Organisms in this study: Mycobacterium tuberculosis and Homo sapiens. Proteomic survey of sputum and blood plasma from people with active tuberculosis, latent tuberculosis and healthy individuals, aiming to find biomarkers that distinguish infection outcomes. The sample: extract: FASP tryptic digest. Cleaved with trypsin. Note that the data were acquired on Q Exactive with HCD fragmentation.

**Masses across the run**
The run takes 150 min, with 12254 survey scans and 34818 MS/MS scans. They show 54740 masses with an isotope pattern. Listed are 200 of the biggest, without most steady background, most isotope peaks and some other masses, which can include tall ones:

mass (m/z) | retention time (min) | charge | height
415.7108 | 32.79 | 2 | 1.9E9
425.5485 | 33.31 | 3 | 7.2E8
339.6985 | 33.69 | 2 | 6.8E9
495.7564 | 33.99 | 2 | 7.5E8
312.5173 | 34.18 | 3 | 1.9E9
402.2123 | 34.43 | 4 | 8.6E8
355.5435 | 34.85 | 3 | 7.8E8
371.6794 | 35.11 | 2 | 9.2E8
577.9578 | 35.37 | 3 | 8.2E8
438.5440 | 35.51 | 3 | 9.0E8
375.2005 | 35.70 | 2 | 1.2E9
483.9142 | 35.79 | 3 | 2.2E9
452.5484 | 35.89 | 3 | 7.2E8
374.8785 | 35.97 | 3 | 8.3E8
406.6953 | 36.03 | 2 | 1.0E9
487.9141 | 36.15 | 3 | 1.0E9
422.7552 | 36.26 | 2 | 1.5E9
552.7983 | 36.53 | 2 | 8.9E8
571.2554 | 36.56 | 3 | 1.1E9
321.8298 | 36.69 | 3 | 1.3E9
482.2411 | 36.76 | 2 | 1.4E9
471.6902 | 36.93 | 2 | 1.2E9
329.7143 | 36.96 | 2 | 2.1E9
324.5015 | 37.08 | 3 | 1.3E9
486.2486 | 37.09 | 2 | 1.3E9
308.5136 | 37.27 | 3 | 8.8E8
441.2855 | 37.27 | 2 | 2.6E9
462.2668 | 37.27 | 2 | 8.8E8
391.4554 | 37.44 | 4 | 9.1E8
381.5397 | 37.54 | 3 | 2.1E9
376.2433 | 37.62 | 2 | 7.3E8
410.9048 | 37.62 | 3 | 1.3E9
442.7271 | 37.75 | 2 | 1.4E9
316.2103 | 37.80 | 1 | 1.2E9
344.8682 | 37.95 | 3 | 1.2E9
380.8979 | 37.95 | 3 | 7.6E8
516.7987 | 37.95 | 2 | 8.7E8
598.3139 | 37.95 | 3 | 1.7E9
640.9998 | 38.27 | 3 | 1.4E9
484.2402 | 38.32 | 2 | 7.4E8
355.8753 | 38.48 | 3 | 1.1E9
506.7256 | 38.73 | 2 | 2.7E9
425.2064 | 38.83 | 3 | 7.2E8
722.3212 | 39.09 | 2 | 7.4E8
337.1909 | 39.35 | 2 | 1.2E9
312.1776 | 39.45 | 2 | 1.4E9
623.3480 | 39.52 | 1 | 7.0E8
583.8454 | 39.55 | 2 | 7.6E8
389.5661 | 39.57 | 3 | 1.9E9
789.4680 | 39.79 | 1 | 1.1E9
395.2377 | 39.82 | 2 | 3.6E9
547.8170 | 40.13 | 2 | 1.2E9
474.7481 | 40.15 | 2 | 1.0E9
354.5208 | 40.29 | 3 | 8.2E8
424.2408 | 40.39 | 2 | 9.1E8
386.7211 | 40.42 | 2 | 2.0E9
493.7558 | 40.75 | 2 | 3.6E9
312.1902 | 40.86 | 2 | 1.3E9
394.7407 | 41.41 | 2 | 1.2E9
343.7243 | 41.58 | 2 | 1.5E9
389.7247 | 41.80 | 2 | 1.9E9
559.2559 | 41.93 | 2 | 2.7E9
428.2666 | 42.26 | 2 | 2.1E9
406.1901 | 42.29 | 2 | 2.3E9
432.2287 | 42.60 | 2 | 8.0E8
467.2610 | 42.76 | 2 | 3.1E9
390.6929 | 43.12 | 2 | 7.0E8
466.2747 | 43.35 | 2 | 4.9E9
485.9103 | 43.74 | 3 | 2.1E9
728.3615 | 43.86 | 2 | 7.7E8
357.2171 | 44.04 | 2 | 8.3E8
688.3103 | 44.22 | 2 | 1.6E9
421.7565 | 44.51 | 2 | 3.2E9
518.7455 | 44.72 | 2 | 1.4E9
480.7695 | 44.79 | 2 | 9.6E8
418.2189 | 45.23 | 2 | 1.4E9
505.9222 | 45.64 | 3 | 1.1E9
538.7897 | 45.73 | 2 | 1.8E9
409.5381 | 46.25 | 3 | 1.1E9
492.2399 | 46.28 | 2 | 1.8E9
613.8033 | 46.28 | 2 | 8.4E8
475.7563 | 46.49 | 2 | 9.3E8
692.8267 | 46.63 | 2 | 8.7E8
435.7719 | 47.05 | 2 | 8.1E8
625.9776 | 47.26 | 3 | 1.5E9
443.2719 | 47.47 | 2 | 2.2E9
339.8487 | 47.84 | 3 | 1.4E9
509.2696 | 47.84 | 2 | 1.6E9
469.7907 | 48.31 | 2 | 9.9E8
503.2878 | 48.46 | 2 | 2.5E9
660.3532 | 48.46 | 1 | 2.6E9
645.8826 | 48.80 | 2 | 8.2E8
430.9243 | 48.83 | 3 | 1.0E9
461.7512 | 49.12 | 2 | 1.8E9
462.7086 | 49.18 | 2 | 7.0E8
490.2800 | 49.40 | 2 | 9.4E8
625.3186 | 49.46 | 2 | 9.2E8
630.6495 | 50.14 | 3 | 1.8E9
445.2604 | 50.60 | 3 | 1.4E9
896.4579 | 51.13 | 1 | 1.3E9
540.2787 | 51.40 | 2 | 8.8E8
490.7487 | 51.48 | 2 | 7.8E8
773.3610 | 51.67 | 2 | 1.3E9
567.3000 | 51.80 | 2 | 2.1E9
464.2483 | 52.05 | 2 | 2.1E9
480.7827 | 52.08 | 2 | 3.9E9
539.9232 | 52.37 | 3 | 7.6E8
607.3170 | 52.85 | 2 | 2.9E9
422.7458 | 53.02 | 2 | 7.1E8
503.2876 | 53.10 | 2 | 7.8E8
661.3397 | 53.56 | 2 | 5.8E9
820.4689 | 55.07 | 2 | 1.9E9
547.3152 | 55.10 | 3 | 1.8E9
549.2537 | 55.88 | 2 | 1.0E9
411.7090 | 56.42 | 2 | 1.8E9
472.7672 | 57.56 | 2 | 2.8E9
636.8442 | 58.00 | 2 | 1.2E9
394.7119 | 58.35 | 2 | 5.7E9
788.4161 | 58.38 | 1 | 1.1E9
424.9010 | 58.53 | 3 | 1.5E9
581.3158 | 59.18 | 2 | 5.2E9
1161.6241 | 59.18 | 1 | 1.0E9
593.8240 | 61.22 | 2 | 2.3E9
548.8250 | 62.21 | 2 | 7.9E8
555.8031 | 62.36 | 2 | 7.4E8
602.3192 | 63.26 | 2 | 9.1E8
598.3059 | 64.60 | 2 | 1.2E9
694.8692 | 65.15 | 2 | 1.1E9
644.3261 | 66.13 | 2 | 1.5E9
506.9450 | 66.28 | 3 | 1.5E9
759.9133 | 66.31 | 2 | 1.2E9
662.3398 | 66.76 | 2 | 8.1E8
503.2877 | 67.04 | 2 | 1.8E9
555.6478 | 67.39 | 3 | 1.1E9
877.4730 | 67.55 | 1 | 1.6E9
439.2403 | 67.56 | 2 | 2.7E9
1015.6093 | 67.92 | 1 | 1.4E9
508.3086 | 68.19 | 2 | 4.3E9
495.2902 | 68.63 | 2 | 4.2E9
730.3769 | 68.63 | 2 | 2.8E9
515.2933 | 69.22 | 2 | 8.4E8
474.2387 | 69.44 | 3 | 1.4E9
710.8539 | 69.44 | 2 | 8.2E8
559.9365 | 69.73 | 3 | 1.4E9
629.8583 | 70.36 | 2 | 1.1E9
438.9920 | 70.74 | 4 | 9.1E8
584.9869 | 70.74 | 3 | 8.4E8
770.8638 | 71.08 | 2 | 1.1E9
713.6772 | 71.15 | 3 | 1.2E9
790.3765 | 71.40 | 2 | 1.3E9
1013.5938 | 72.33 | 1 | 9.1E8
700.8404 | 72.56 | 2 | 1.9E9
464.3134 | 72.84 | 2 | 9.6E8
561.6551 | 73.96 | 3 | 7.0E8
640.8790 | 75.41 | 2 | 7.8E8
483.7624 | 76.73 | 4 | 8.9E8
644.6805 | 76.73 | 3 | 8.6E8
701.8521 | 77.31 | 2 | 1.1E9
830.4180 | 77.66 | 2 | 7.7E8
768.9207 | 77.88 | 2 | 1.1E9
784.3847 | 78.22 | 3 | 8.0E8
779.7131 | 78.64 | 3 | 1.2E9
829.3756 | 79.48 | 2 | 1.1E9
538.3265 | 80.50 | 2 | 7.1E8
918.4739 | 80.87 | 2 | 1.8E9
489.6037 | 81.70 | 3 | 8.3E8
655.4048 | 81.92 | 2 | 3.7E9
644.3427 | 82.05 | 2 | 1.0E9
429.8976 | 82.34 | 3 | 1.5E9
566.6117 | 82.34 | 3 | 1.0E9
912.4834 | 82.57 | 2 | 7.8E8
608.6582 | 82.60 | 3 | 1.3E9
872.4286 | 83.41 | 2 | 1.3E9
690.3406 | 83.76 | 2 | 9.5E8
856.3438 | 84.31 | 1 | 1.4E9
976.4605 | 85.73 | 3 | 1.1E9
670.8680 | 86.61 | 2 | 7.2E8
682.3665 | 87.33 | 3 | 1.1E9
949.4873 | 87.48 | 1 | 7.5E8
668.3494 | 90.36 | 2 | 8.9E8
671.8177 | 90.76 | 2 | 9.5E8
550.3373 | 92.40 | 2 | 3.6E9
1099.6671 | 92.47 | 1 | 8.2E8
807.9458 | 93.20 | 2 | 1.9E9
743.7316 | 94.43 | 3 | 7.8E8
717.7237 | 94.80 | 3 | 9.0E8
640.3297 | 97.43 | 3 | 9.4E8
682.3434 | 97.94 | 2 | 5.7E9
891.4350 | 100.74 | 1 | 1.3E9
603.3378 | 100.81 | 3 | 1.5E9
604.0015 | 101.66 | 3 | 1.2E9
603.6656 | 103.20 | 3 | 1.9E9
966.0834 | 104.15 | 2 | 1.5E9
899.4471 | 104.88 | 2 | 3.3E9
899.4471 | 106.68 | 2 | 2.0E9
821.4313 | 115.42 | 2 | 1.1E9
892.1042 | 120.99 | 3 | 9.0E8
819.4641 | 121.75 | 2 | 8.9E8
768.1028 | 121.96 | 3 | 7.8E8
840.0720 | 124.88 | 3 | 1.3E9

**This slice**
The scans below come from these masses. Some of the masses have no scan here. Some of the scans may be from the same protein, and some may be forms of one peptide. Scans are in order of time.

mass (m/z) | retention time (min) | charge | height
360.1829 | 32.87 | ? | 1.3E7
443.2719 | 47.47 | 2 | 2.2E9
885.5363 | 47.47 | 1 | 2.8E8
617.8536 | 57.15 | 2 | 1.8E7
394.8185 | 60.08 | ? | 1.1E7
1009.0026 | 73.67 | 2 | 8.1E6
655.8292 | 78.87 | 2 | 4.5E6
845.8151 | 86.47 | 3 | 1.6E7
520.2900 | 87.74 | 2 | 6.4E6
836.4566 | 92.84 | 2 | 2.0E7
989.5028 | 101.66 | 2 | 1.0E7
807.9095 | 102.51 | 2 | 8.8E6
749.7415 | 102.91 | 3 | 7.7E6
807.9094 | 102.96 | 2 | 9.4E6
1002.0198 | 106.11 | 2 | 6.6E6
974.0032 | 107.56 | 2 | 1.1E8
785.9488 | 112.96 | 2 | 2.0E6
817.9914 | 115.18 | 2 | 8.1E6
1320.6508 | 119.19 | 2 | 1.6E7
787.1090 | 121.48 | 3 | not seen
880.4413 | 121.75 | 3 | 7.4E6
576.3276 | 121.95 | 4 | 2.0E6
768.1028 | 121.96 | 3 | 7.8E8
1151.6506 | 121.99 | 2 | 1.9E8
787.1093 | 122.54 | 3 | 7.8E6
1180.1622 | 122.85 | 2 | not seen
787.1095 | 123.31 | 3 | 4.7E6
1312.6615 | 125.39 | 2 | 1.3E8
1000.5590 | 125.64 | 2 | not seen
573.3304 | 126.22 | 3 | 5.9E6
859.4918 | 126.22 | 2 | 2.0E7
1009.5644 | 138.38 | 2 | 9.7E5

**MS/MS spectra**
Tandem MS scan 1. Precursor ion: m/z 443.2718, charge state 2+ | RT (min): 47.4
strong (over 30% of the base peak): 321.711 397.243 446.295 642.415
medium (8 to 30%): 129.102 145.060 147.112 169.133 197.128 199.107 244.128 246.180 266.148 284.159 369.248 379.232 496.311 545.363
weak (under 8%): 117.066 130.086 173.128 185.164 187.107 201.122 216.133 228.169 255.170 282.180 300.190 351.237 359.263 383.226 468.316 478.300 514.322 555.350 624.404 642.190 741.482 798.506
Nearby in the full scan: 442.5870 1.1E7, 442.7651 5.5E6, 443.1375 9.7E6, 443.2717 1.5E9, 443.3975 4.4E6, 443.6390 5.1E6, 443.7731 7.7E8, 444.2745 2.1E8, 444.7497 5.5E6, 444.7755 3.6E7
Interpretation: SGVPVSLVK
Posterior probability: 0.99
Alternatives: -
Source protein: BPI fold-containing family B member 1 (BPIFB1, Q8TDL5)
Peak assignments: 117.066 is a2, 129.102 is y1-H2O, 130.086 is y1-NH3, 145.060 is b2, 147.112 is y1, 169.133 is int. VP-CO, 173.128 is int. SL-CO, 187.107 is int. VS, 197.128 is int. VP, 201.122 is int. SL, 216.133 is a3, 228.169 is y2-H2O, 244.128 is b3, 246.180 is y2, 266.148 is int. PVS-H2O, 282.180 is int. VSL-H2O, 284.159 is int. PVS, 300.190 is int. VSL, 321.711 is y6++, 359.263 is y3, 383.226 is int. VPVS, 397.243 is int. PVSL, 446.295 is y4, 496.311 is int. PVSLV, 545.363 is y5, 624.404 is y6-H2O, 642.415 is y6, 741.482 is y7, 798.506 is y8

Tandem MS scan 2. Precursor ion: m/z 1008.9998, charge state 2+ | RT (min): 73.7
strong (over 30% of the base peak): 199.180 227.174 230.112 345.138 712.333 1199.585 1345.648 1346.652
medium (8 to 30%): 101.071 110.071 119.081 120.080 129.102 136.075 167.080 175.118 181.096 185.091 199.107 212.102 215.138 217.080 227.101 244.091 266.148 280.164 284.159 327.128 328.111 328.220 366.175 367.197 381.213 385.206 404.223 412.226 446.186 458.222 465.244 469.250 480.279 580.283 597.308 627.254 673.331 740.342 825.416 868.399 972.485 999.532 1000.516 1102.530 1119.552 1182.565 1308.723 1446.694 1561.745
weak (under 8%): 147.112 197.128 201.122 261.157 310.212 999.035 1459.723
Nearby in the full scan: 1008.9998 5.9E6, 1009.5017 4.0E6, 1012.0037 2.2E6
Interpretation: ILTQDTPEFFIDQGH(cam)AK
Posterior probability: 0.75
Alternatives: -
Source protein: BPI fold-containing family B member 1 (BPIFB1, Q8TDL5), if the peptide is right
Peak assignments: 101.071 is imm Q, 110.071 is imm H, 120.080 is imm F, 129.102 is y1-H2O, 147.112 is y1, 199.180 is a2, 201.122 is y2-NH3, 227.174 is b2, 310.212 is b3-H2O, 327.128 is int. TQD-H2O, 328.220 is b3, 345.138 is int. TQD, 412.226 is y3, 446.186 is int. TQDT, 458.222 is int. LTQD, 469.250 is y4, 580.283 is y5-NH3, 597.308 is y5, 673.331 is y11++, 712.333 is y6, 825.416 is y7, 972.485 is y8, 1102.530 is y9-NH3, 1119.552 is y9, 1345.648 is y11, 1346.652 is y11 isotope, 1446.694 is y12

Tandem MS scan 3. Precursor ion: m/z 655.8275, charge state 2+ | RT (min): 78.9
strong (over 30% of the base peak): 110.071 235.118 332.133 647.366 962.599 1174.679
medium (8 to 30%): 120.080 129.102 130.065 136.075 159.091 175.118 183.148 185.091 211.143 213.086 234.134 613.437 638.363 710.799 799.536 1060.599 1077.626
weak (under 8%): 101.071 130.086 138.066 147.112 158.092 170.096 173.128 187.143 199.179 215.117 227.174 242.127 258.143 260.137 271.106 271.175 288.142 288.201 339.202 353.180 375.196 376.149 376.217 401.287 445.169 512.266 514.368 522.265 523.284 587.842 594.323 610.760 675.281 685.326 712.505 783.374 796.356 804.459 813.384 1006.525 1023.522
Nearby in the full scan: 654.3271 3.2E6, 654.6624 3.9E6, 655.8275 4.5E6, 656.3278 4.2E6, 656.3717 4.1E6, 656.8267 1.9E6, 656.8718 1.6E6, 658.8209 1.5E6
Interpretation: WTPIQYFNNK
Posterior probability: 0.90
Alternatives: -
Source protein: Unconventional myosin-If (MYO1F, O00160)
Peak assignments: 101.071 is imm Q, 120.080 is imm F, 129.102 is y1-H2O, 130.086 is y1-NH3, 136.075 is imm Y, 147.112 is y1, 159.091 is imm W, 260.137 is a2, 375.196 is y3, 512.266 is y8++, 522.265 is y4, 685.326 is y5, 796.356 is y6-NH3, 813.384 is y6, 1023.522 is y8

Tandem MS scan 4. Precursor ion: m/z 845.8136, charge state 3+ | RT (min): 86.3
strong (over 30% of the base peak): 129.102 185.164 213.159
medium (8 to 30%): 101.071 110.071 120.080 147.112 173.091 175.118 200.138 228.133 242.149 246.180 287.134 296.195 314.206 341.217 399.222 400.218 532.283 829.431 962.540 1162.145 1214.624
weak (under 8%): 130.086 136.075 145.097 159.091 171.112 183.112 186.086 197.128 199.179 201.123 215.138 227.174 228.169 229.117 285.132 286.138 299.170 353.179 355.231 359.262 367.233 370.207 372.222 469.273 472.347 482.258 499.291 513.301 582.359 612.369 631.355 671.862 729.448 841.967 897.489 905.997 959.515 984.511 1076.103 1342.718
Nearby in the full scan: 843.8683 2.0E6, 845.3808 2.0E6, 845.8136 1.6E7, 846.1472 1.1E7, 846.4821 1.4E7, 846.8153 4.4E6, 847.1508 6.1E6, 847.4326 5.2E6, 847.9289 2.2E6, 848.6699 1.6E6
Interpretation: VITANILQLQVKPSAN(deam)DQELLVK
Posterior probability: 0.95
Alternatives: -
Source protein: BPI fold-containing family B member 1 (BPIFB1, Q8TDL5)
Peak assignments: 101.071 is imm Q, 129.102 is y1-H2O, 130.086 is y1-NH3, 145.097 is int. TA-CO, 147.112 is y1, 173.091 is int. TA, 185.164 is a2, 186.086 is int. AN, 197.128 is int. IT-H2O, 199.179 is int. IL-CO, 200.138 is int. NI-CO, 213.159 is b2, 215.138 is int. IT, 227.174 is int. IL, 228.133 is int. NI, 228.169 is y2-H2O, 242.149 is int. LQ, 246.180 is y2, 287.134 is int. TAN, 296.195 is b3-H2O, 299.170 is int. ANI, 314.206 is b3, 341.217 is int. NIL, 355.231 is int. ILQ, 359.262 is y3, 367.233 is b4-H2O, 370.207 is int. QLQ, 400.218 is int. ITAN, 469.273 is int. NILQ, 472.347 is y4, 482.258 is b5-NH3, 499.291 is b5, 612.369 is b6, 671.862 is y12++, 729.448 is y6, 841.967 is y15++, 897.489 is y16-NH3++, 905.997 is y16++, 962.540 is y17++, 1076.103 is y19++, 1162.145 is y21++, 1214.624 is y11, 1342.718 is y12

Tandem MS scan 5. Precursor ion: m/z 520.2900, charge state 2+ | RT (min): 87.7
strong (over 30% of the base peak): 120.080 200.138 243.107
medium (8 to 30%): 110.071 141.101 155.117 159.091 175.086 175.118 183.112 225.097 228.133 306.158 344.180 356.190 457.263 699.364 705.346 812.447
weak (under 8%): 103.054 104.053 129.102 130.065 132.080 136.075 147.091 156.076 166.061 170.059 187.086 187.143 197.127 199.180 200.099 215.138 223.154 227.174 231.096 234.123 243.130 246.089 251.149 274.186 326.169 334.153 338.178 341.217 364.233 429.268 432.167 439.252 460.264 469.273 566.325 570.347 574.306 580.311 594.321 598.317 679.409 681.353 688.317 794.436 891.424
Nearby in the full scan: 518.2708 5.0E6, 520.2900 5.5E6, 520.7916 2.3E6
Interpretation: NIITEIIHS
Posterior probability: 0.99
Alternatives: -
Source protein: BPI fold-containing family B member 1 (BPIFB1, Q8TDL5)
Peak assignments: 110.071 is imm H, 187.143 is int. IT-CO, 197.127 is int. IT-H2O, 199.180 is int. II-CO, 200.138 is a2, 215.138 is int. IT, 223.154 is int. IH-CO, 225.097 is y2-H2O, 227.174 is int. II, 228.133 is b2, 231.096 is int. TE, 243.107 is y2, 243.130 is int. EI, 251.149 is int. IH, 326.169 is int. ITE-H2O, 338.178 is y3-H2O, 341.217 is b3, 344.180 is int. ITE, 356.190 is y3, 364.233 is int. IIH, 457.263 is int. IITE, 469.273 is y4, 580.311 is y5-H2O, 598.317 is y5, 681.353 is y6-H2O, 699.364 is y6, 794.436 is y7-H2O, 812.447 is y7

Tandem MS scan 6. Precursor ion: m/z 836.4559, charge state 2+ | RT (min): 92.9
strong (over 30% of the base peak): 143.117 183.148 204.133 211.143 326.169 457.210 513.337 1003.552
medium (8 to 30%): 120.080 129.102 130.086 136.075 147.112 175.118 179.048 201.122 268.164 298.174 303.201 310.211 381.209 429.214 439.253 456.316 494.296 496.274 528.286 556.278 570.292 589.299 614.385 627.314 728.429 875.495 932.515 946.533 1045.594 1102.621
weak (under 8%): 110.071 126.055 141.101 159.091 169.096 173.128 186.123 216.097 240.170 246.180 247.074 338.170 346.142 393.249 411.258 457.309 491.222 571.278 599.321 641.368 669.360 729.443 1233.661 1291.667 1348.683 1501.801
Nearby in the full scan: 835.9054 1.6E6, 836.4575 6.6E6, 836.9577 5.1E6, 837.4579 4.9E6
Interpretation: not identified

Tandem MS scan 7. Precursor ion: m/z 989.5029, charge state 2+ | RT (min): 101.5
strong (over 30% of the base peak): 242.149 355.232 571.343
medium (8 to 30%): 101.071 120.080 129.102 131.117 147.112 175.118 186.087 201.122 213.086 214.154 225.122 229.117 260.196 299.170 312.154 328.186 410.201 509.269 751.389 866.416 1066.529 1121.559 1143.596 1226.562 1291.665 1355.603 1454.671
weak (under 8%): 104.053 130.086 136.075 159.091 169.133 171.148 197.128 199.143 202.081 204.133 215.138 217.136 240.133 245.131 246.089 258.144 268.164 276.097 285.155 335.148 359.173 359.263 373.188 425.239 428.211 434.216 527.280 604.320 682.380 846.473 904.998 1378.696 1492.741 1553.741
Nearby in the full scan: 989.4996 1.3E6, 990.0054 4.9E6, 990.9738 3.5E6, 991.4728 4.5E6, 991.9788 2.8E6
Interpretation: IQLMNSGIGW(diox)FQPDVLK
Posterior probability: 0.90
Alternatives: -
Source protein: BPI fold-containing family B member 1 (BPIFB1, Q8TDL5)
Peak assignments: 101.071 is imm Q, 104.053 is imm M, 120.080 is imm F, 129.102 is y1-H2O, 130.086 is y1-NH3, 147.112 is y1, 159.091 is imm W, 202.081 is int. NS, 213.086 is int. PD, 214.154 is a2, 217.136 is int. LM-CO, 225.122 is b2-NH3, 240.133 is int. SGI-H2O, 242.149 is b2, 245.131 is int. LM, 246.089 is int. MN, 258.144 is int. SGI, 260.196 is y2, 276.097 is int. GW(diox), 312.154 is int. PDV, 328.186 is int. DVL, 355.232 is b3, 359.173 is int. LMN, 359.263 is y3, 373.188 is int. QLM, 425.239 is int. PDVL, 571.343 is y5, 682.380 is y6-NH3, 846.473 is y7, 1121.559 is y9, 1291.665 is y11, 1378.696 is y12, 1492.741 is y13

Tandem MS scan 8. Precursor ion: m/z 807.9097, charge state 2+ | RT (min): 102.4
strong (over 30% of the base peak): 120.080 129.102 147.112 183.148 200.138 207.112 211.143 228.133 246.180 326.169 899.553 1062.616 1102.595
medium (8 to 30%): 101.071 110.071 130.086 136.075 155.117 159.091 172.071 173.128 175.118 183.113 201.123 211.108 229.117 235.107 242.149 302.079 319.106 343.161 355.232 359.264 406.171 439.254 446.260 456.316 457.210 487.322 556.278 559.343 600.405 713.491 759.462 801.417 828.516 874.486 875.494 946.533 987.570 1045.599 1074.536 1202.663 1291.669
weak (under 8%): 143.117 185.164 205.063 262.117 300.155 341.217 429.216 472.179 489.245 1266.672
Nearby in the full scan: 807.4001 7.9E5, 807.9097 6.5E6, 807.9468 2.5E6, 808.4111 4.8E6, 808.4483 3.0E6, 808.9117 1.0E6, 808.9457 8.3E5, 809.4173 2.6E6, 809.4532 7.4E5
Interpretation: SFNGM(ox)YADLLQLVK
Posterior probability: 0.99
Alternatives: -
Source protein: BPI fold-containing family B member 1 (BPIFB1, Q8TDL5)
Peak assignments: 101.071 is imm Q, 120.080 is imm F, 129.102 is y1-H2O, 130.086 is y1-NH3, 136.075 is imm Y, 147.112 is y1, 207.112 is a2, 235.107 is b2, 246.180 is y2, 300.155 is int. ADL, 319.106 is int. NGM(ox), 341.217 is int. QLV, 355.232 is int. LLQ, 359.264 is y3, 406.171 is b4, 487.322 is y4, 600.405 is y5, 713.491 is y6, 828.516 is y7, 899.553 is y8, 1062.616 is y9, 1266.672 is y11

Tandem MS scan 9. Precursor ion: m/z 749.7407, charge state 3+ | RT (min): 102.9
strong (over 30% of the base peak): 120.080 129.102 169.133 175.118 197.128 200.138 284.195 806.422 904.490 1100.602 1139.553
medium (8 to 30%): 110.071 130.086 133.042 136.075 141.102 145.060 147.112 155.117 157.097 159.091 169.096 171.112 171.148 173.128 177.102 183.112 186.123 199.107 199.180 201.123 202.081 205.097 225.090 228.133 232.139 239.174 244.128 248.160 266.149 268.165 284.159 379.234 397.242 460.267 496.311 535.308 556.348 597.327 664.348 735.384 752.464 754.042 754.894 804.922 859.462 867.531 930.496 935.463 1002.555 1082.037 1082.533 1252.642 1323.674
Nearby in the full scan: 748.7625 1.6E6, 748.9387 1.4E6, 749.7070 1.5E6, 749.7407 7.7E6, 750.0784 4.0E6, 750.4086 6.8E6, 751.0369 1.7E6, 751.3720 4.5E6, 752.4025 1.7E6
Compared with scan 1, the neutral mass is about 1361.67 Da heavier. The peaks in common include scan 1's b2, b3 and y1. Shifted by that mass, divided by the ion's charge: scan 1's y6++ to 1002.555 (y19++ here).
Interpretation: SGVPVSLVK(cam)ALGFEAAESSLTK
Posterior probability: 0.75
Alternatives: -
Source protein: BPI fold-containing family B member 1 (BPIFB1, Q8TDL5), if the peptide is right
Peak assignments: 120.080 is imm F, 129.102 is y1-H2O, 130.086 is y1-NH3, 145.060 is b2, 147.112 is y1, 244.128 is b3, 248.160 is y2, 266.149 is int. PVS-H2O, 284.159 is int. PVS, 397.242 is int. PVSL, 496.311 is int. PVSLV, 535.308 is y5, 664.348 is y6, 735.384 is y7, 754.894 is y14++, 806.422 is y8, 904.490 is y17++, 935.463 is y9, 1002.555 is y19++, 1082.533 is y10, 1139.553 is y11, 1252.642 is y12, 1323.674 is y13

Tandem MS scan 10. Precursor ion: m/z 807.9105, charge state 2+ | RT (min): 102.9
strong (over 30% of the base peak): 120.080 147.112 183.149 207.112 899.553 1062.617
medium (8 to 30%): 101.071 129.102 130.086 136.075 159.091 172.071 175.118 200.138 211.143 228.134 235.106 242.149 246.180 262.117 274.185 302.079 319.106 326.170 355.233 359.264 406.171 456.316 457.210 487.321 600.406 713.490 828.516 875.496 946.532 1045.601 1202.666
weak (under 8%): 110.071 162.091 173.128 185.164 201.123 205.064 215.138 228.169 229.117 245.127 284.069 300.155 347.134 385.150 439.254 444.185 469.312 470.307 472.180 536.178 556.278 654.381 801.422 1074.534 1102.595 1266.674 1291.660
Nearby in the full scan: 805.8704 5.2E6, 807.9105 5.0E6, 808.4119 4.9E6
Same precursor as scan 8 and at about the same time. The peaks in common include that scan's y3, y4, y5, y6, y7, y8, y9 and y11.
Interpretation: SFNGM(ox)YADLLQLVK
Posterior probability: 0.99
Alternatives: -
Source protein: BPI fold-containing family B member 1 (BPIFB1, Q8TDL5)
Peak assignments: 101.071 is imm Q, 120.080 is imm F, 129.102 is y1-H2O, 130.086 is y1-NH3, 136.075 is imm Y, 147.112 is y1, 172.071 is int. NG, 201.123 is int. DL-CO, 205.064 is int. GM(ox), 207.112 is a2, 228.169 is y2-H2O, 229.117 is int. DL, 235.106 is b2, 242.149 is int. LQ, 246.180 is y2, 262.117 is int. FN, 300.155 is int. ADL, 319.106 is int. NGM(ox), 355.233 is int. LLQ, 359.264 is y3, 406.171 is b4, 469.312 is y4-H2O, 487.321 is y4, 536.178 is b5-NH3, 600.406 is y5, 713.490 is y6, 828.516 is y7, 899.553 is y8, 1062.617 is y9, 1202.666 is y11-CH4SO, 1266.674 is y11

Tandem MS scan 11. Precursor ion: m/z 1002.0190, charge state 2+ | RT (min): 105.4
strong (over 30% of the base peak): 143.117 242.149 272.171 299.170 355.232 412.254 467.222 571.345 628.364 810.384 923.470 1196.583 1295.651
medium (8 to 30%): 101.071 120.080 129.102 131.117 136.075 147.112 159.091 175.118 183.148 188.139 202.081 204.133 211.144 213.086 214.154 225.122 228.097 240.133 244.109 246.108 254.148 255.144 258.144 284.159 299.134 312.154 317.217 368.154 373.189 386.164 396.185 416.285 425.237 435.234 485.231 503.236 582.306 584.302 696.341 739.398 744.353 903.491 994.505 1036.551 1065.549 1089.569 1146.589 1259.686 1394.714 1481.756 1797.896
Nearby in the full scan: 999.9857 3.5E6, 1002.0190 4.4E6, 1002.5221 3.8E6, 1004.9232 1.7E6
Interpretation: no reliable match

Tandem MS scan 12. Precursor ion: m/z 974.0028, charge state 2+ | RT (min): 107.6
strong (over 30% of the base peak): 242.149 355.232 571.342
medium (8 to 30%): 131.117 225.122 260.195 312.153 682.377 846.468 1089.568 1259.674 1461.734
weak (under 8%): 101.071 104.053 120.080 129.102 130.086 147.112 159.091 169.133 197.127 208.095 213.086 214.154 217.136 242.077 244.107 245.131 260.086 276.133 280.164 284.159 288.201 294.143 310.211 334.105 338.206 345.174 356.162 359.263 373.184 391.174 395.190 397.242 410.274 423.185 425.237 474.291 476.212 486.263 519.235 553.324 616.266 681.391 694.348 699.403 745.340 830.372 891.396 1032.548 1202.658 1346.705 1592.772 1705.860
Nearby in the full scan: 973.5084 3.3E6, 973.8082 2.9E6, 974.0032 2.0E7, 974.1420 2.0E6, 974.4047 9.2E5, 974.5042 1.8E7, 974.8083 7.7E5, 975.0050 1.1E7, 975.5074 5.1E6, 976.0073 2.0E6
Compared with scan 7, the neutral mass is about 31.00 Da lighter. Shared peaks include scan 7's b2, b3, y1, y2, y3, y5 and y7. Moved by the same mass: that scan's y13 to 1461.734.
Interpretation: IQLMN(deam)SGIGWFQPDVLK
Posterior probability: 0.99
Alternatives: -
Source protein: BPI fold-containing family B member 1 (BPIFB1, Q8TDL5)
Peak assignments: 101.071 is imm Q, 104.053 is imm M, 120.080 is imm F, 129.102 is y1-H2O, 130.086 is y1-NH3, 147.112 is y1, 159.091 is imm W, 213.086 is int. PD, 214.154 is a2, 217.136 is int. LM-CO, 225.122 is b2-NH3, 242.077 is int. N(deam)SG-H2O, 242.149 is b2, 244.107 is int. GW, 245.131 is int. LM, 260.086 is int. N(deam)SG, 260.195 is y2, 276.133 is int. FQ, 312.153 is int. PDV, 334.105 is int. MN(deam)S, 338.206 is b3-NH3, 355.232 is b3, 359.263 is y3, 373.184 is int. FQP, 391.174 is int. GWF, 425.237 is int. PDVL, 474.291 is y4, 519.235 is int. GWFQ, 571.342 is y5, 681.391 is y6-H2O, 682.377 is y6-NH3, 699.403 is y6, 846.468 is y7, 1032.548 is y8, 1089.568 is y9, 1202.658 is y10, 1259.674 is y11, 1346.705 is y12, 1461.734 is y13, 1592.772 is y14, 1705.860 is y15

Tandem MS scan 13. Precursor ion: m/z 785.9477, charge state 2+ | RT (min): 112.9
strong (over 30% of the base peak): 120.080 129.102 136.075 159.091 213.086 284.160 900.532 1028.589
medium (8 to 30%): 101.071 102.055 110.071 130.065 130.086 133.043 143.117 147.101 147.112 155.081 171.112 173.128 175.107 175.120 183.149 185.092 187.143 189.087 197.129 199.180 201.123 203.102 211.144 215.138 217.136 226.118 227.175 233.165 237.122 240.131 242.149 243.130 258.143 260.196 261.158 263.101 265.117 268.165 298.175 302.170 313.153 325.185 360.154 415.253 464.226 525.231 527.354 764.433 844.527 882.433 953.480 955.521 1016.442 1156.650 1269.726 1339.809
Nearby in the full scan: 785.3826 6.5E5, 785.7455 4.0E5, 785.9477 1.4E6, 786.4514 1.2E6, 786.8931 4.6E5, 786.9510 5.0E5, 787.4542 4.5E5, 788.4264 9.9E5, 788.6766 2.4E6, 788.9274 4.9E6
Interpretation: TSILQQLPLLSAMR
Posterior probability: 0.99
Alternatives: -
Source protein: BPI fold-containing family B member 1 (BPIFB1, Q8TDL5)
Peak assignments: 101.071 is imm Q, 175.120 is y1, 189.087 is b2, 284.160 is b3-H2O, 302.170 is b3, 415.253 is b4, 464.226 is y4, 900.532 is y8, 1028.589 is y9, 1156.650 is y10, 1269.726 is y11

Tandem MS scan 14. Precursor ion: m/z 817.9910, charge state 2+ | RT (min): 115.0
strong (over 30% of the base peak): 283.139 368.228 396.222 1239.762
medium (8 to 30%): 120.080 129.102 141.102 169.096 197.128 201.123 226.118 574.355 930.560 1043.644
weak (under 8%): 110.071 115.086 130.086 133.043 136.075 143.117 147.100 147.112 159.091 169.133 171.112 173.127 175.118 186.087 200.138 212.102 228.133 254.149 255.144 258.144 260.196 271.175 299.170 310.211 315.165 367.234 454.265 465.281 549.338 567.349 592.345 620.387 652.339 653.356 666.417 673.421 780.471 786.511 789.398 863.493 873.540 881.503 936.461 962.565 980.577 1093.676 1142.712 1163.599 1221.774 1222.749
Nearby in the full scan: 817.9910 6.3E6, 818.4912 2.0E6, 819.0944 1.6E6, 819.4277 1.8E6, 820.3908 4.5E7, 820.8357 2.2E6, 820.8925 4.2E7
Interpretation: PAGGIPVLGSLVNTVLK
Posterior probability: 0.99
Alternatives: -
Source protein: BPI fold-containing family B member 1 (BPIFB1, Q8TDL5)
Peak assignments: 129.102 is y1-H2O, 130.086 is y1-NH3, 141.102 is a2, 143.117 is int. GI-CO, 147.112 is y1, 169.096 is b2, 169.133 is int. PV-CO, 171.112 is int. GI, 173.127 is int. SL-CO, 186.087 is int. AGG, 197.128 is int. PV, 201.123 is int. SL, 226.118 is b3, 228.133 is int. GGI, 255.144 is a4, 258.144 is int. LGS, 260.196 is y2, 283.139 is b4, 299.170 is int. AGGI, 310.211 is int. IPV, 315.165 is int. VNT, 367.234 is int. GIPV, 368.228 is a5, 396.222 is b5, 454.265 is int. PVLGS, 567.349 is int. PVLGSL, 574.355 is y5, 592.345 is b7, 620.387 is y12++, 673.421 is y6, 786.511 is y7, 873.540 is y8, 930.560 is y9, 962.565 is b11, 1043.644 is y10, 1142.712 is y11, 1222.749 is y12-NH3, 1239.762 is y12

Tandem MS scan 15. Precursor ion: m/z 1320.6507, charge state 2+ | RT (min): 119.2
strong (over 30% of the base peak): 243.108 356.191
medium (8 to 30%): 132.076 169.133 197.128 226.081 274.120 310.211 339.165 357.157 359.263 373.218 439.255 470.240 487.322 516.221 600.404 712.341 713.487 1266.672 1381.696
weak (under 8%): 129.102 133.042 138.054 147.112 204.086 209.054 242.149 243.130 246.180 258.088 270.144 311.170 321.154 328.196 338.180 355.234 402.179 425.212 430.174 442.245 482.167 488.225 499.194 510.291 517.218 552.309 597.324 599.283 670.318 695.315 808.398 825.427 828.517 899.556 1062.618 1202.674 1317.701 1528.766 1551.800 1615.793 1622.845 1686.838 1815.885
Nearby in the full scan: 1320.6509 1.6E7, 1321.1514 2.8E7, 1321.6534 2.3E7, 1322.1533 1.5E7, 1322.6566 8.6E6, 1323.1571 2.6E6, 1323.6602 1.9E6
Against scan 10, the neutral mass is about 1025.48 Da heavier. Shared peaks include that scan's y3, y4, y5, y6, y7, y8, y9 and y11.
Interpretation: NQLC(cam)PVIEASFN(deam)GM(ox)YADLLQLVK
Posterior probability: 0.99
Alternatives: -
Source protein: BPI fold-containing family B member 1 (BPIFB1, Q8TDL5)
Peak assignments: 129.102 is y1-H2O, 133.042 is imm C(cam), 147.112 is y1, 169.133 is int. PV-CO, 197.128 is int. PV, 226.081 is b2-NH3, 242.149 is int. QL, 243.108 is b2, 246.180 is y2, 258.088 is int. C(cam)P, 274.120 is int. LC(cam), 310.211 is int. PVI, 328.196 is a3, 338.180 is b3-H2O, 339.165 is b3-NH3, 355.234 is int. LLQ, 356.191 is b3, 357.157 is int. C(cam)PV, 359.263 is y3, 402.179 is int. QLC(cam), 439.255 is int. PVIE, 470.240 is int. LC(cam)PV, 487.322 is y4, 488.225 is a4, 499.194 is b4-NH3, 510.291 is int. PVIEA, 516.221 is b4, 597.324 is int. PVIEAS, 600.404 is y5, 695.315 is b6-NH3, 712.341 is b6, 713.487 is y6, 808.398 is y14++, 825.427 is b7, 828.517 is y7, 899.556 is y8, 1062.618 is y9, 1202.674 is y11-CH4SO, 1266.672 is y11, 1317.701 is y12-CH4SO, 1381.696 is y12, 1528.766 is y13, 1551.800 is y14-CH4SO, 1615.793 is y14, 1622.845 is y15-CH4SO, 1686.838 is y15, 1815.885 is y16

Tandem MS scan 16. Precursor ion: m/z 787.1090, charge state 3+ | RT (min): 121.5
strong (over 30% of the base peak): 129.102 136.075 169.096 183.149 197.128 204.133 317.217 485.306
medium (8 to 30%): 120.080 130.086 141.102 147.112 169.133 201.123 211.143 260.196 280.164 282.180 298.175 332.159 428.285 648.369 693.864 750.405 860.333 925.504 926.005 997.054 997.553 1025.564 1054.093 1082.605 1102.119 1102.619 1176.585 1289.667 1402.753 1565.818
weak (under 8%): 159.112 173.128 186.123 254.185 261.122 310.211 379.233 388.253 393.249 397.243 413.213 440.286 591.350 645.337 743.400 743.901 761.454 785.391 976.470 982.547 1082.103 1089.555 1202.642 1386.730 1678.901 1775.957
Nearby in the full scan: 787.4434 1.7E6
Interpretation: not identified

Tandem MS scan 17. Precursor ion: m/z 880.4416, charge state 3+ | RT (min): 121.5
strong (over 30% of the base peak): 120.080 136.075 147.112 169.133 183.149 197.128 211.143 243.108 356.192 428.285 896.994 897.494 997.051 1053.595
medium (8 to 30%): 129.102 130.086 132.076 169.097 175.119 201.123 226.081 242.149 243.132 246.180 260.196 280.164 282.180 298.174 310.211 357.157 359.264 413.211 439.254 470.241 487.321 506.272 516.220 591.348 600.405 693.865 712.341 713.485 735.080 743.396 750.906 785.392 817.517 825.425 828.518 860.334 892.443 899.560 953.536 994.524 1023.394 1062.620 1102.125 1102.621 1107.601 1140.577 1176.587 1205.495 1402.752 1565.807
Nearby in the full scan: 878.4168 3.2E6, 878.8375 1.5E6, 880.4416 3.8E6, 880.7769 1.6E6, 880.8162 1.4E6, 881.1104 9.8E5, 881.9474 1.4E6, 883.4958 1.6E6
Compared with scan 15, this peptide measures about 0.98 Da lighter. Shared peaks include that scan's y2, y3, y4, y5, y6, y7, y8 and y9.
Interpretation: NQLC(cam)PVIEASFNGM(ox)YADLLQLVK
Posterior probability: 0.99
Alternatives: -
Source protein: BPI fold-containing family B member 1 (BPIFB1, Q8TDL5)
Peak assignments: 120.080 is imm F, 129.102 is y1-H2O, 130.086 is y1-NH3, 136.075 is imm Y, 147.112 is y1, 226.081 is b2-NH3, 243.108 is b2, 246.180 is y2, 310.211 is int. PVI, 356.192 is b3, 357.157 is int. C(cam)PV, 359.264 is y3, 439.254 is int. PVIE, 470.241 is int. LC(cam)PV, 487.321 is y4, 516.220 is b4, 600.405 is y5, 712.341 is b6, 713.485 is y6, 825.425 is b7, 828.518 is y7, 899.560 is y8, 1062.620 is y9

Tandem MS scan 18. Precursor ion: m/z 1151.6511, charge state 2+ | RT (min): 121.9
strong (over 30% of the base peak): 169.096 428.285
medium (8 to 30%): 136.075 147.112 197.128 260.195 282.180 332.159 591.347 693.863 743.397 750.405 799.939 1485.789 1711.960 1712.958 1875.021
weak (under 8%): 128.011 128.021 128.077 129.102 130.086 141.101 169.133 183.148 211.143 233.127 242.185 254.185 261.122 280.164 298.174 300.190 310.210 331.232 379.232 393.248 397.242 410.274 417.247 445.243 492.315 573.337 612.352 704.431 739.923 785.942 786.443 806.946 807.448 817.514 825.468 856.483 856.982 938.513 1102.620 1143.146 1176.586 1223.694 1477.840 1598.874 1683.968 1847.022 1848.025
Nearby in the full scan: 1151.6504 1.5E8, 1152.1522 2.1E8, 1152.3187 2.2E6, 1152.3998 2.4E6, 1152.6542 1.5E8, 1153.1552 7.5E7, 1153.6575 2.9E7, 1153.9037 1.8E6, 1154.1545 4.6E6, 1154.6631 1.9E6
Interpretation: VPISLSIDRLEFDLLYPAIK
Posterior probability: 0.99
Alternatives: -
Source protein: BPI fold-containing family B member 1 (BPIFB1, Q8TDL5)
Peak assignments: 129.102 is y1-H2O, 130.086 is y1-NH3, 136.075 is imm Y, 141.101 is int. PA-CO, 147.112 is y1, 169.096 is int. PA, 169.133 is a2, 183.148 is int. PI-CO, 197.128 is b2, 211.143 is int. PI, 233.127 is int. YP-CO, 242.185 is y2-H2O, 260.195 is y2, 261.122 is int. YP, 280.164 is int. PIS-H2O, 282.180 is int. PAI, 298.174 is int. PIS, 310.210 is b3, 331.232 is y3, 332.159 is int. YPA, 379.232 is b4-H2O, 397.242 is b4, 410.274 is y4-H2O, 428.285 is y4, 445.243 is int. LYPA, 492.315 is b5-H2O, 591.347 is y5, 612.352 is b11++, 704.431 is y6, 743.397 is b13++, 799.939 is b14++, 817.514 is y7, 825.468 is b8, 856.483 is b15++, 856.982 is b15++ isotope, 1143.146 is p-NH3++, 1223.694 is b11, 1477.840 is y12, 1485.789 is b13, 1598.874 is b14, 1683.968 is a15, 1711.960 is b15, 1712.958 is b15 isotope, 1847.022 is a16, 1848.025 is a16 isotope, 1875.021 is b16

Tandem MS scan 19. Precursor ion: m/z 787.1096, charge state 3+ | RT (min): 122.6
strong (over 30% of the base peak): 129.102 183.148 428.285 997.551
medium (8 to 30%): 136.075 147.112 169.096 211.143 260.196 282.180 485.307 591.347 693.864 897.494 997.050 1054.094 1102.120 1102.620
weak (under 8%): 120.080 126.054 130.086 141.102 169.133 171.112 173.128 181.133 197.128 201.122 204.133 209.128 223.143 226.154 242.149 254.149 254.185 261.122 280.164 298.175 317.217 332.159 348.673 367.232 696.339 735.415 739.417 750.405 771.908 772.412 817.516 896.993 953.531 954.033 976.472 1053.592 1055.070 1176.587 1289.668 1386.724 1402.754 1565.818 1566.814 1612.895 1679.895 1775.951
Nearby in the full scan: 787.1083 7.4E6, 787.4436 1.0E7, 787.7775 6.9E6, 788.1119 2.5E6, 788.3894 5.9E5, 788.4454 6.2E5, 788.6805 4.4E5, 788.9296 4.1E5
Against scan 18, this peptide measures about 57.02 Da heavier. Shared peaks include that scan's y1, y2, y4, y5 and y7. Moved by the same mass, divided by the ion's charge: scan 18's b2 to 254.149, b3 to 367.232, b13++ to 771.908.
Interpretation: (cam)-VPISLSIDRLEFDLLYPAIK
Posterior probability: 0.85
Alternatives: -
Source protein: BPI fold-containing family B member 1 (BPIFB1, Q8TDL5)
Peak assignments: 120.080 is imm F, 129.102 is a1, 130.086 is y1-NH3, 136.075 is imm Y, 141.102 is int. PA-CO, 147.112 is y1, 169.096 is int. PA, 173.128 is int. IS-CO, 183.148 is int. PI-CO, 201.122 is int. IS, 211.143 is int. PI, 226.154 is a2, 254.149 is b2, 260.196 is y2, 261.122 is int. YP, 280.164 is int. PIS-H2O, 282.180 is int. PAI, 298.175 is int. PIS, 332.159 is int. YPA, 367.232 is b3, 428.285 is y4, 591.347 is y5, 739.417 is y12++, 771.908 is b13++, 772.412 is b13++ isotope, 817.516 is y7, 896.993 is y15++, 897.494 is y15++ isotope, 953.531 is y16++, 954.033 is y16++ isotope, 997.050 is y17++, 997.551 is y17++ isotope, 1053.592 is y18++, 1054.094 is y18++ isotope, 1102.120 is y19++, 1102.620 is y19++ isotope, 1775.951 is y15-NH3

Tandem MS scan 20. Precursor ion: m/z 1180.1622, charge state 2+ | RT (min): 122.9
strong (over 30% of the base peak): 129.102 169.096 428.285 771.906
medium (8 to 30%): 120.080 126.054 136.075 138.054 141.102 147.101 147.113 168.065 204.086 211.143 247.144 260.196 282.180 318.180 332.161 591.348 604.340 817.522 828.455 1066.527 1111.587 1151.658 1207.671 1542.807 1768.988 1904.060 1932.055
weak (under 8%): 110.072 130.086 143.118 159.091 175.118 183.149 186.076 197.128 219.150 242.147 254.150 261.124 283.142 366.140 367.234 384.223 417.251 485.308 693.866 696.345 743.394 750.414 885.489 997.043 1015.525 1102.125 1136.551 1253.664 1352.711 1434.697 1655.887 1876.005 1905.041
Same neutral mass as scan 19, at another charge and at about the same time. The peaks in common include that scan's b13++, y1, y2, y4, y5, y7, y17++ and y19++.
Interpretation: (cam)-VPISLSIDRLEFDLLYPAIK
Posterior probability: 0.80
Alternatives: -
Source protein: BPI fold-containing family B member 1 (BPIFB1, Q8TDL5), if the peptide is right
Peak assignments: 120.080 is imm F, 129.102 is a1, 130.086 is y1-NH3, 136.075 is imm Y, 141.102 is int. PA-CO, 147.113 is y1, 169.096 is int. PA, 183.149 is int. PI-CO, 211.143 is int. PI, 254.150 is b2, 260.196 is y2, 261.124 is int. YP, 282.180 is int. PAI, 332.161 is int. YPA, 367.234 is b3, 428.285 is y4, 591.348 is y5, 771.906 is b13++, 817.522 is y7, 828.455 is b14++, 997.043 is y17++, 1102.125 is y19++, 1151.658 is b10, 1542.807 is b13, 1655.887 is b14, 1768.988 is b15, 1904.060 is a16, 1932.055 is b16

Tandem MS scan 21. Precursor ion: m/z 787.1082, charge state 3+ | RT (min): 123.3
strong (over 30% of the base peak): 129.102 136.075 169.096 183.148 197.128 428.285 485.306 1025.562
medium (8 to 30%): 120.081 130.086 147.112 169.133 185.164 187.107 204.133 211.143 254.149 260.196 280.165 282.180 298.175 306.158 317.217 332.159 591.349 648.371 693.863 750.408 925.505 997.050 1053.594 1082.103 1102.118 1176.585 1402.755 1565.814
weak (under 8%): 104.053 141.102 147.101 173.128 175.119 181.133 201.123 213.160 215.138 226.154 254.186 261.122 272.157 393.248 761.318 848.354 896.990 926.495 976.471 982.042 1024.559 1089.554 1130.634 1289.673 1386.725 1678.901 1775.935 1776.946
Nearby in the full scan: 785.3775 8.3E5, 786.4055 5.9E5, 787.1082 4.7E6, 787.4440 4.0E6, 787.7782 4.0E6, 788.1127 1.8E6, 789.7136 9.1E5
Interpretation: VPISLSIDRLE(cam)FDLLYPAIK
Posterior probability: 0.15
Alternatives: VPISLSIDRLEFD(cam)LLYPAIK, probability 0.10; VPISLSID(cam)RLEFDLLYPAIK, probability 0.05
Source protein: BPI fold-containing family B member 1 (BPIFB1, Q8TDL5), if the peptide is right
Peak assignments (best match): 120.081 is imm F, 129.102 is y1-H2O, 130.086 is y1-NH3, 136.075 is imm Y, 147.112 is y1, 169.133 is a2, 197.128 is b2, 260.196 is y2, 280.165 is int. PIS-H2O, 282.180 is int. PAI, 298.175 is int. PIS, 332.159 is int. YPA, 428.285 is y4, 591.349 is y5, 925.505 is y15++, 982.042 is y16++, 1025.562 is y17++, 1082.103 is y18++, 1130.634 is y19++

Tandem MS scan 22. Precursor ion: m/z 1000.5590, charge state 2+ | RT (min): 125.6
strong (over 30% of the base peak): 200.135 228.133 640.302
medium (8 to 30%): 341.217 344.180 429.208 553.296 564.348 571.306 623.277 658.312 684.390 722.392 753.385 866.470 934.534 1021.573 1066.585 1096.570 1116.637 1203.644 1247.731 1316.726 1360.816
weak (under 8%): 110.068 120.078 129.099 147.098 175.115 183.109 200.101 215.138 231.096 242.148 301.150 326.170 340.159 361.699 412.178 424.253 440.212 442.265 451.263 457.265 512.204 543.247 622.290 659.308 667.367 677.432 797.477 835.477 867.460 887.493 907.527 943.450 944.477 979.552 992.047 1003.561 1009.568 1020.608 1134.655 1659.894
Against scan 5, the neutral mass is about 960.54 Da heavier. Recurring here: that scan's b2 and b3. Shifted by that mass: that scan's y2 to 1203.644 (y11 here), y3 to 1316.726 (y12 here), y6 to 1659.894 (y15 here).
Interpretation: NIITEIIHSILLPNQN(-nh3)GK
Posterior probability: 0.60
Alternatives: NIITEIIHSILLPNQ(-nh3)NGK, probability 0.10
Source protein: BPI fold-containing family B member 1 (BPIFB1, Q8TDL5), if the peptide is right
Peak assignments (best match): 215.138 is int. IT, 228.133 is b2, 231.096 is int. TE, 301.150 is y3, 326.170 is int. ITE-H2O, 340.159 is int. PNQ, 341.217 is b3, 344.180 is int. ITE, 412.178 is y4-NH3, 424.253 is b4-H2O, 429.208 is y4, 442.265 is b4, 451.263 is int. IIHS, 457.265 is int. IITE, 543.247 is y5, 553.296 is b5-H2O, 571.306 is b5, 623.277 is y6-NH3, 640.302 is y6, 667.367 is b6-NH3, 684.390 is b6, 753.385 is y7, 797.477 is b7, 866.470 is y8, 934.534 is b8, 979.552 is y9, 992.047 is p-NH3++, 1003.561 is b9-H2O, 1021.573 is b9, 1066.585 is y10, 1116.637 is b10-H2O, 1134.655 is b10, 1203.644 is y11, 1247.731 is b11, 1316.726 is y12, 1360.816 is b12, 1659.894 is y15

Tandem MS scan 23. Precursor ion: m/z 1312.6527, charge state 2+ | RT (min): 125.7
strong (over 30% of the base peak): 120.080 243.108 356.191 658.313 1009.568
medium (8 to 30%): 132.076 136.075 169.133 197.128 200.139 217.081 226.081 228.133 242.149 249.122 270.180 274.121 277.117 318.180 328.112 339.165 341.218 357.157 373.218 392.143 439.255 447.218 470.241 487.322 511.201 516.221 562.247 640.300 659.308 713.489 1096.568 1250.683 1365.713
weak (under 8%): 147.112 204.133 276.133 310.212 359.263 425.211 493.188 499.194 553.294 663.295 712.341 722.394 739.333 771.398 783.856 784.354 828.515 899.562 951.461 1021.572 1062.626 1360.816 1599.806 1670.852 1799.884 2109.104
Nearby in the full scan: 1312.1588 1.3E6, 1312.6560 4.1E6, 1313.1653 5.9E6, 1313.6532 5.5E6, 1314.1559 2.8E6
Compared with scan 15, the neutral mass is about 16.00 Da lighter. The peaks in common include scan 15's b6, y1, y3, y4, y6, y7, y8 and y9. Shifted by that mass: scan 15's y11 to 1250.683, y12 to 1365.713, y14 to 1599.806, y15 to 1670.852, y16 to 1799.884.
Interpretation: NQLC(cam)PVIEASFN(deam)GMYADLLQLVK
Posterior probability: 0.98
Alternatives: -
Source protein: BPI fold-containing family B member 1 (BPIFB1, Q8TDL5)
Peak assignments: 120.080 is imm F, 136.075 is imm Y, 147.112 is y1, 169.133 is int. PV-CO, 197.128 is int. PV, 226.081 is b2-NH3, 242.149 is int. QL, 243.108 is b2, 274.121 is int. LC(cam), 310.212 is int. PVI, 339.165 is b3-NH3, 341.218 is int. QLV, 356.191 is b3, 357.157 is int. C(cam)PV, 359.263 is y3, 439.255 is int. PVIE, 470.241 is int. LC(cam)PV, 487.322 is y4, 499.194 is b4-NH3, 516.221 is b4, 712.341 is b6, 713.489 is y6, 828.515 is y7, 899.562 is y8, 1062.626 is y9, 1250.683 is y11, 1365.713 is y12, 1599.806 is y14, 1670.852 is y15, 1799.884 is y16, 2109.104 is y19

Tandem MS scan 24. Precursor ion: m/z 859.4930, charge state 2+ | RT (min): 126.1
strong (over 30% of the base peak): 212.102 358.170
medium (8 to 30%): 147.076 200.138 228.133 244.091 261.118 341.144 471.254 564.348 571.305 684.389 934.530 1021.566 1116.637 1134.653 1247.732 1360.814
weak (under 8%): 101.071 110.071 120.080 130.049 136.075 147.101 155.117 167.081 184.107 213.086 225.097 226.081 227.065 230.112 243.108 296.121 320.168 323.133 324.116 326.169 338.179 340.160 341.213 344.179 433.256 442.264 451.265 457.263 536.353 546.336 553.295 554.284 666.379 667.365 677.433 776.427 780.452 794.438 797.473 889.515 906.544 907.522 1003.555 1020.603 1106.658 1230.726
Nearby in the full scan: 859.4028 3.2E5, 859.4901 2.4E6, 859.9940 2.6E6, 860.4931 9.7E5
Interpretation: NIITEIIHSILLPNQ
Posterior probability: 0.99
Alternatives: -
Source protein: BPI fold-containing family B member 1 (BPIFB1, Q8TDL5)
Peak assignments: 101.071 is imm Q, 110.071 is imm H, 130.049 is y1-NH3, 147.076 is y1, 184.107 is int. PN-CO, 200.138 is a2, 212.102 is int. PN, 225.097 is int. HS, 228.133 is b2, 243.108 is y2-H2O, 244.091 is y2-NH3, 261.118 is y2, 320.168 is int. IHS-H2O, 326.169 is int. ITE-H2O, 338.179 is int. IHS, 340.160 is y3-H2O, 341.144 is y3-NH3, 341.213 is b3, 344.179 is int. ITE, 358.170 is y3, 442.264 is b4, 451.265 is int. IIHS, 457.263 is int. IITE, 471.254 is y4, 553.295 is b5-H2O, 554.284 is b5-NH3, 571.305 is b5, 666.379 is b6-H2O, 667.365 is b6-NH3, 684.389 is b6, 780.452 is b7-NH3, 797.473 is b7, 934.530 is b8, 1003.555 is b9-H2O, 1021.566 is b9, 1106.658 is a10, 1116.637 is b10-H2O, 1134.653 is b10, 1247.732 is b11, 1360.814 is b12

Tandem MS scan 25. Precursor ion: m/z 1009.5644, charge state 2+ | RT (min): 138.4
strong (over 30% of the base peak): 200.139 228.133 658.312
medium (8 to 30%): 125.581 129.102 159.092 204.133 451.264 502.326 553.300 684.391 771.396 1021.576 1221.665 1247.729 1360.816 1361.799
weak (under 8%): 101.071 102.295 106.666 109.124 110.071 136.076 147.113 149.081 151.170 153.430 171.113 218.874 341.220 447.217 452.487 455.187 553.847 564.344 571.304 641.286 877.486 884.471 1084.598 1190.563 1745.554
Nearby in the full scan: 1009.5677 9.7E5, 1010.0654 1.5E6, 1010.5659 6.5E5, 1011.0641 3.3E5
Relative to scan 24, the neutral mass is about 300.14 Da heavier. Recurring here: scan 24's b2, b3, b5, b6, b9, b11 and b12. Moved by the same mass: scan 24's y1 to 447.217 (y4 here), y3 to 658.312 (y6 here), y4 to 771.396 (y7 here).
Interpretation: NIITEIIHSILLPNQN(deam)GK
Posterior probability: 0.98
Alternatives: -
Source protein: BPI fold-containing family B member 1 (BPIFB1, Q8TDL5)
Peak assignments: 101.071 is imm Q, 110.071 is imm H, 129.102 is y1-H2O, 147.113 is y1, 200.139 is a2, 204.133 is y2, 228.133 is b2, 341.220 is b3, 447.217 is y4, 451.264 is int. IIHS, 455.187 is int. PNQN(deam), 553.300 is b5-H2O, 571.304 is b5, 641.286 is y6-NH3, 658.312 is y6, 684.391 is b6, 771.396 is y7, 884.471 is y8, 1021.576 is b9, 1084.598 is y10, 1221.665 is y11, 1247.729 is b11, 1360.816 is b12

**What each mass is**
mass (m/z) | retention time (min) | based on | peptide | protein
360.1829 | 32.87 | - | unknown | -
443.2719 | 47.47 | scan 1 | SGVPVSLVK | BPIFB1
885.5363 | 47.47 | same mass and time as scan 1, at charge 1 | SGVPVSLVK | BPIFB1
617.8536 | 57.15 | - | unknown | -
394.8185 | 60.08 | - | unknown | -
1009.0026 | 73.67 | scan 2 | ILTQDTPEFFIDQGH(cam)AK (uncertain) | BPIFB1, if the peptide is right
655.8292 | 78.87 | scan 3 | WTPIQYFNNK | MYO1F
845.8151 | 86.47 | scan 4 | VITANILQLQVKPSAN(deam)DQELLVK | BPIFB1
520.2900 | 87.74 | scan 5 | NIITEIIHS | BPIFB1
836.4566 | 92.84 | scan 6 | unknown | -
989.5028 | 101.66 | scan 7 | IQLMNSGIGW(diox)FQPDVLK | BPIFB1
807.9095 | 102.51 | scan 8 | SFNGM(ox)YADLLQLVK | BPIFB1
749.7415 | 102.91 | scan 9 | SGVPVSLVK(cam)ALGFEAAESSLTK (uncertain) | BPIFB1, if the peptide is right
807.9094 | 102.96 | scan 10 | SFNGM(ox)YADLLQLVK | BPIFB1
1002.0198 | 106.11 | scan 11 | unknown | -
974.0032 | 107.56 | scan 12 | IQLMN(deam)SGIGWFQPDVLK | BPIFB1
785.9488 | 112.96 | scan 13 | TSILQQLPLLSAMR | BPIFB1
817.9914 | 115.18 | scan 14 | PAGGIPVLGSLVNTVLK | BPIFB1
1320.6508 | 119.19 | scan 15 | NQLC(cam)PVIEASFN(deam)GM(ox)YADLLQLVK | BPIFB1
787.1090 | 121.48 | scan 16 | unknown | -
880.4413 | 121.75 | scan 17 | NQLC(cam)PVIEASFNGM(ox)YADLLQLVK | BPIFB1
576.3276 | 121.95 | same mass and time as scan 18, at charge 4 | VPISLSIDRLEFDLLYPAIK | BPIFB1
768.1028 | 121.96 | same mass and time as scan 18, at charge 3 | VPISLSIDRLEFDLLYPAIK | BPIFB1
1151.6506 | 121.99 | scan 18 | VPISLSIDRLEFDLLYPAIK | BPIFB1
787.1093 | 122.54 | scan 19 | (cam)-VPISLSIDRLEFDLLYPAIK | BPIFB1
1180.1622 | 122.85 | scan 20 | (cam)-VPISLSIDRLEFDLLYPAIK (uncertain) | BPIFB1, if the peptide is right
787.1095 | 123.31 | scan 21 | VPISLSIDRLE(cam)FDLLYPAIK (only a guess) | BPIFB1, if the peptide is right
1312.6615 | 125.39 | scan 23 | NQLC(cam)PVIEASFN(deam)GMYADLLQLVK | BPIFB1
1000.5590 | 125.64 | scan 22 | NIITEIIHSILLPNQN(-nh3)GK (uncertain) | BPIFB1, if the peptide is right
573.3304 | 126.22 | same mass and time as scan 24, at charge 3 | NIITEIIHSILLPNQ | BPIFB1
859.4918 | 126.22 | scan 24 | NIITEIIHSILLPNQ | BPIFB1
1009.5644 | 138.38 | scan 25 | NIITEIIHSILLPNQN(deam)GK | BPIFB1

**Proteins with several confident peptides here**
- Scans 1, 4, 5, 7, 8, 10, 12, 13, 14, 15, 17, 18, 19, 23, 24 and 25: 11 peptides of BPI fold-containing family B member 1 (BPIFB1, Q8TDL5). These scans cover residues 50-63, 66-82, 89-111, 198-240, 407-441 and 444-452 of its 484 residues. Scans 2, 9, 20, 21 and 22 may belong here too.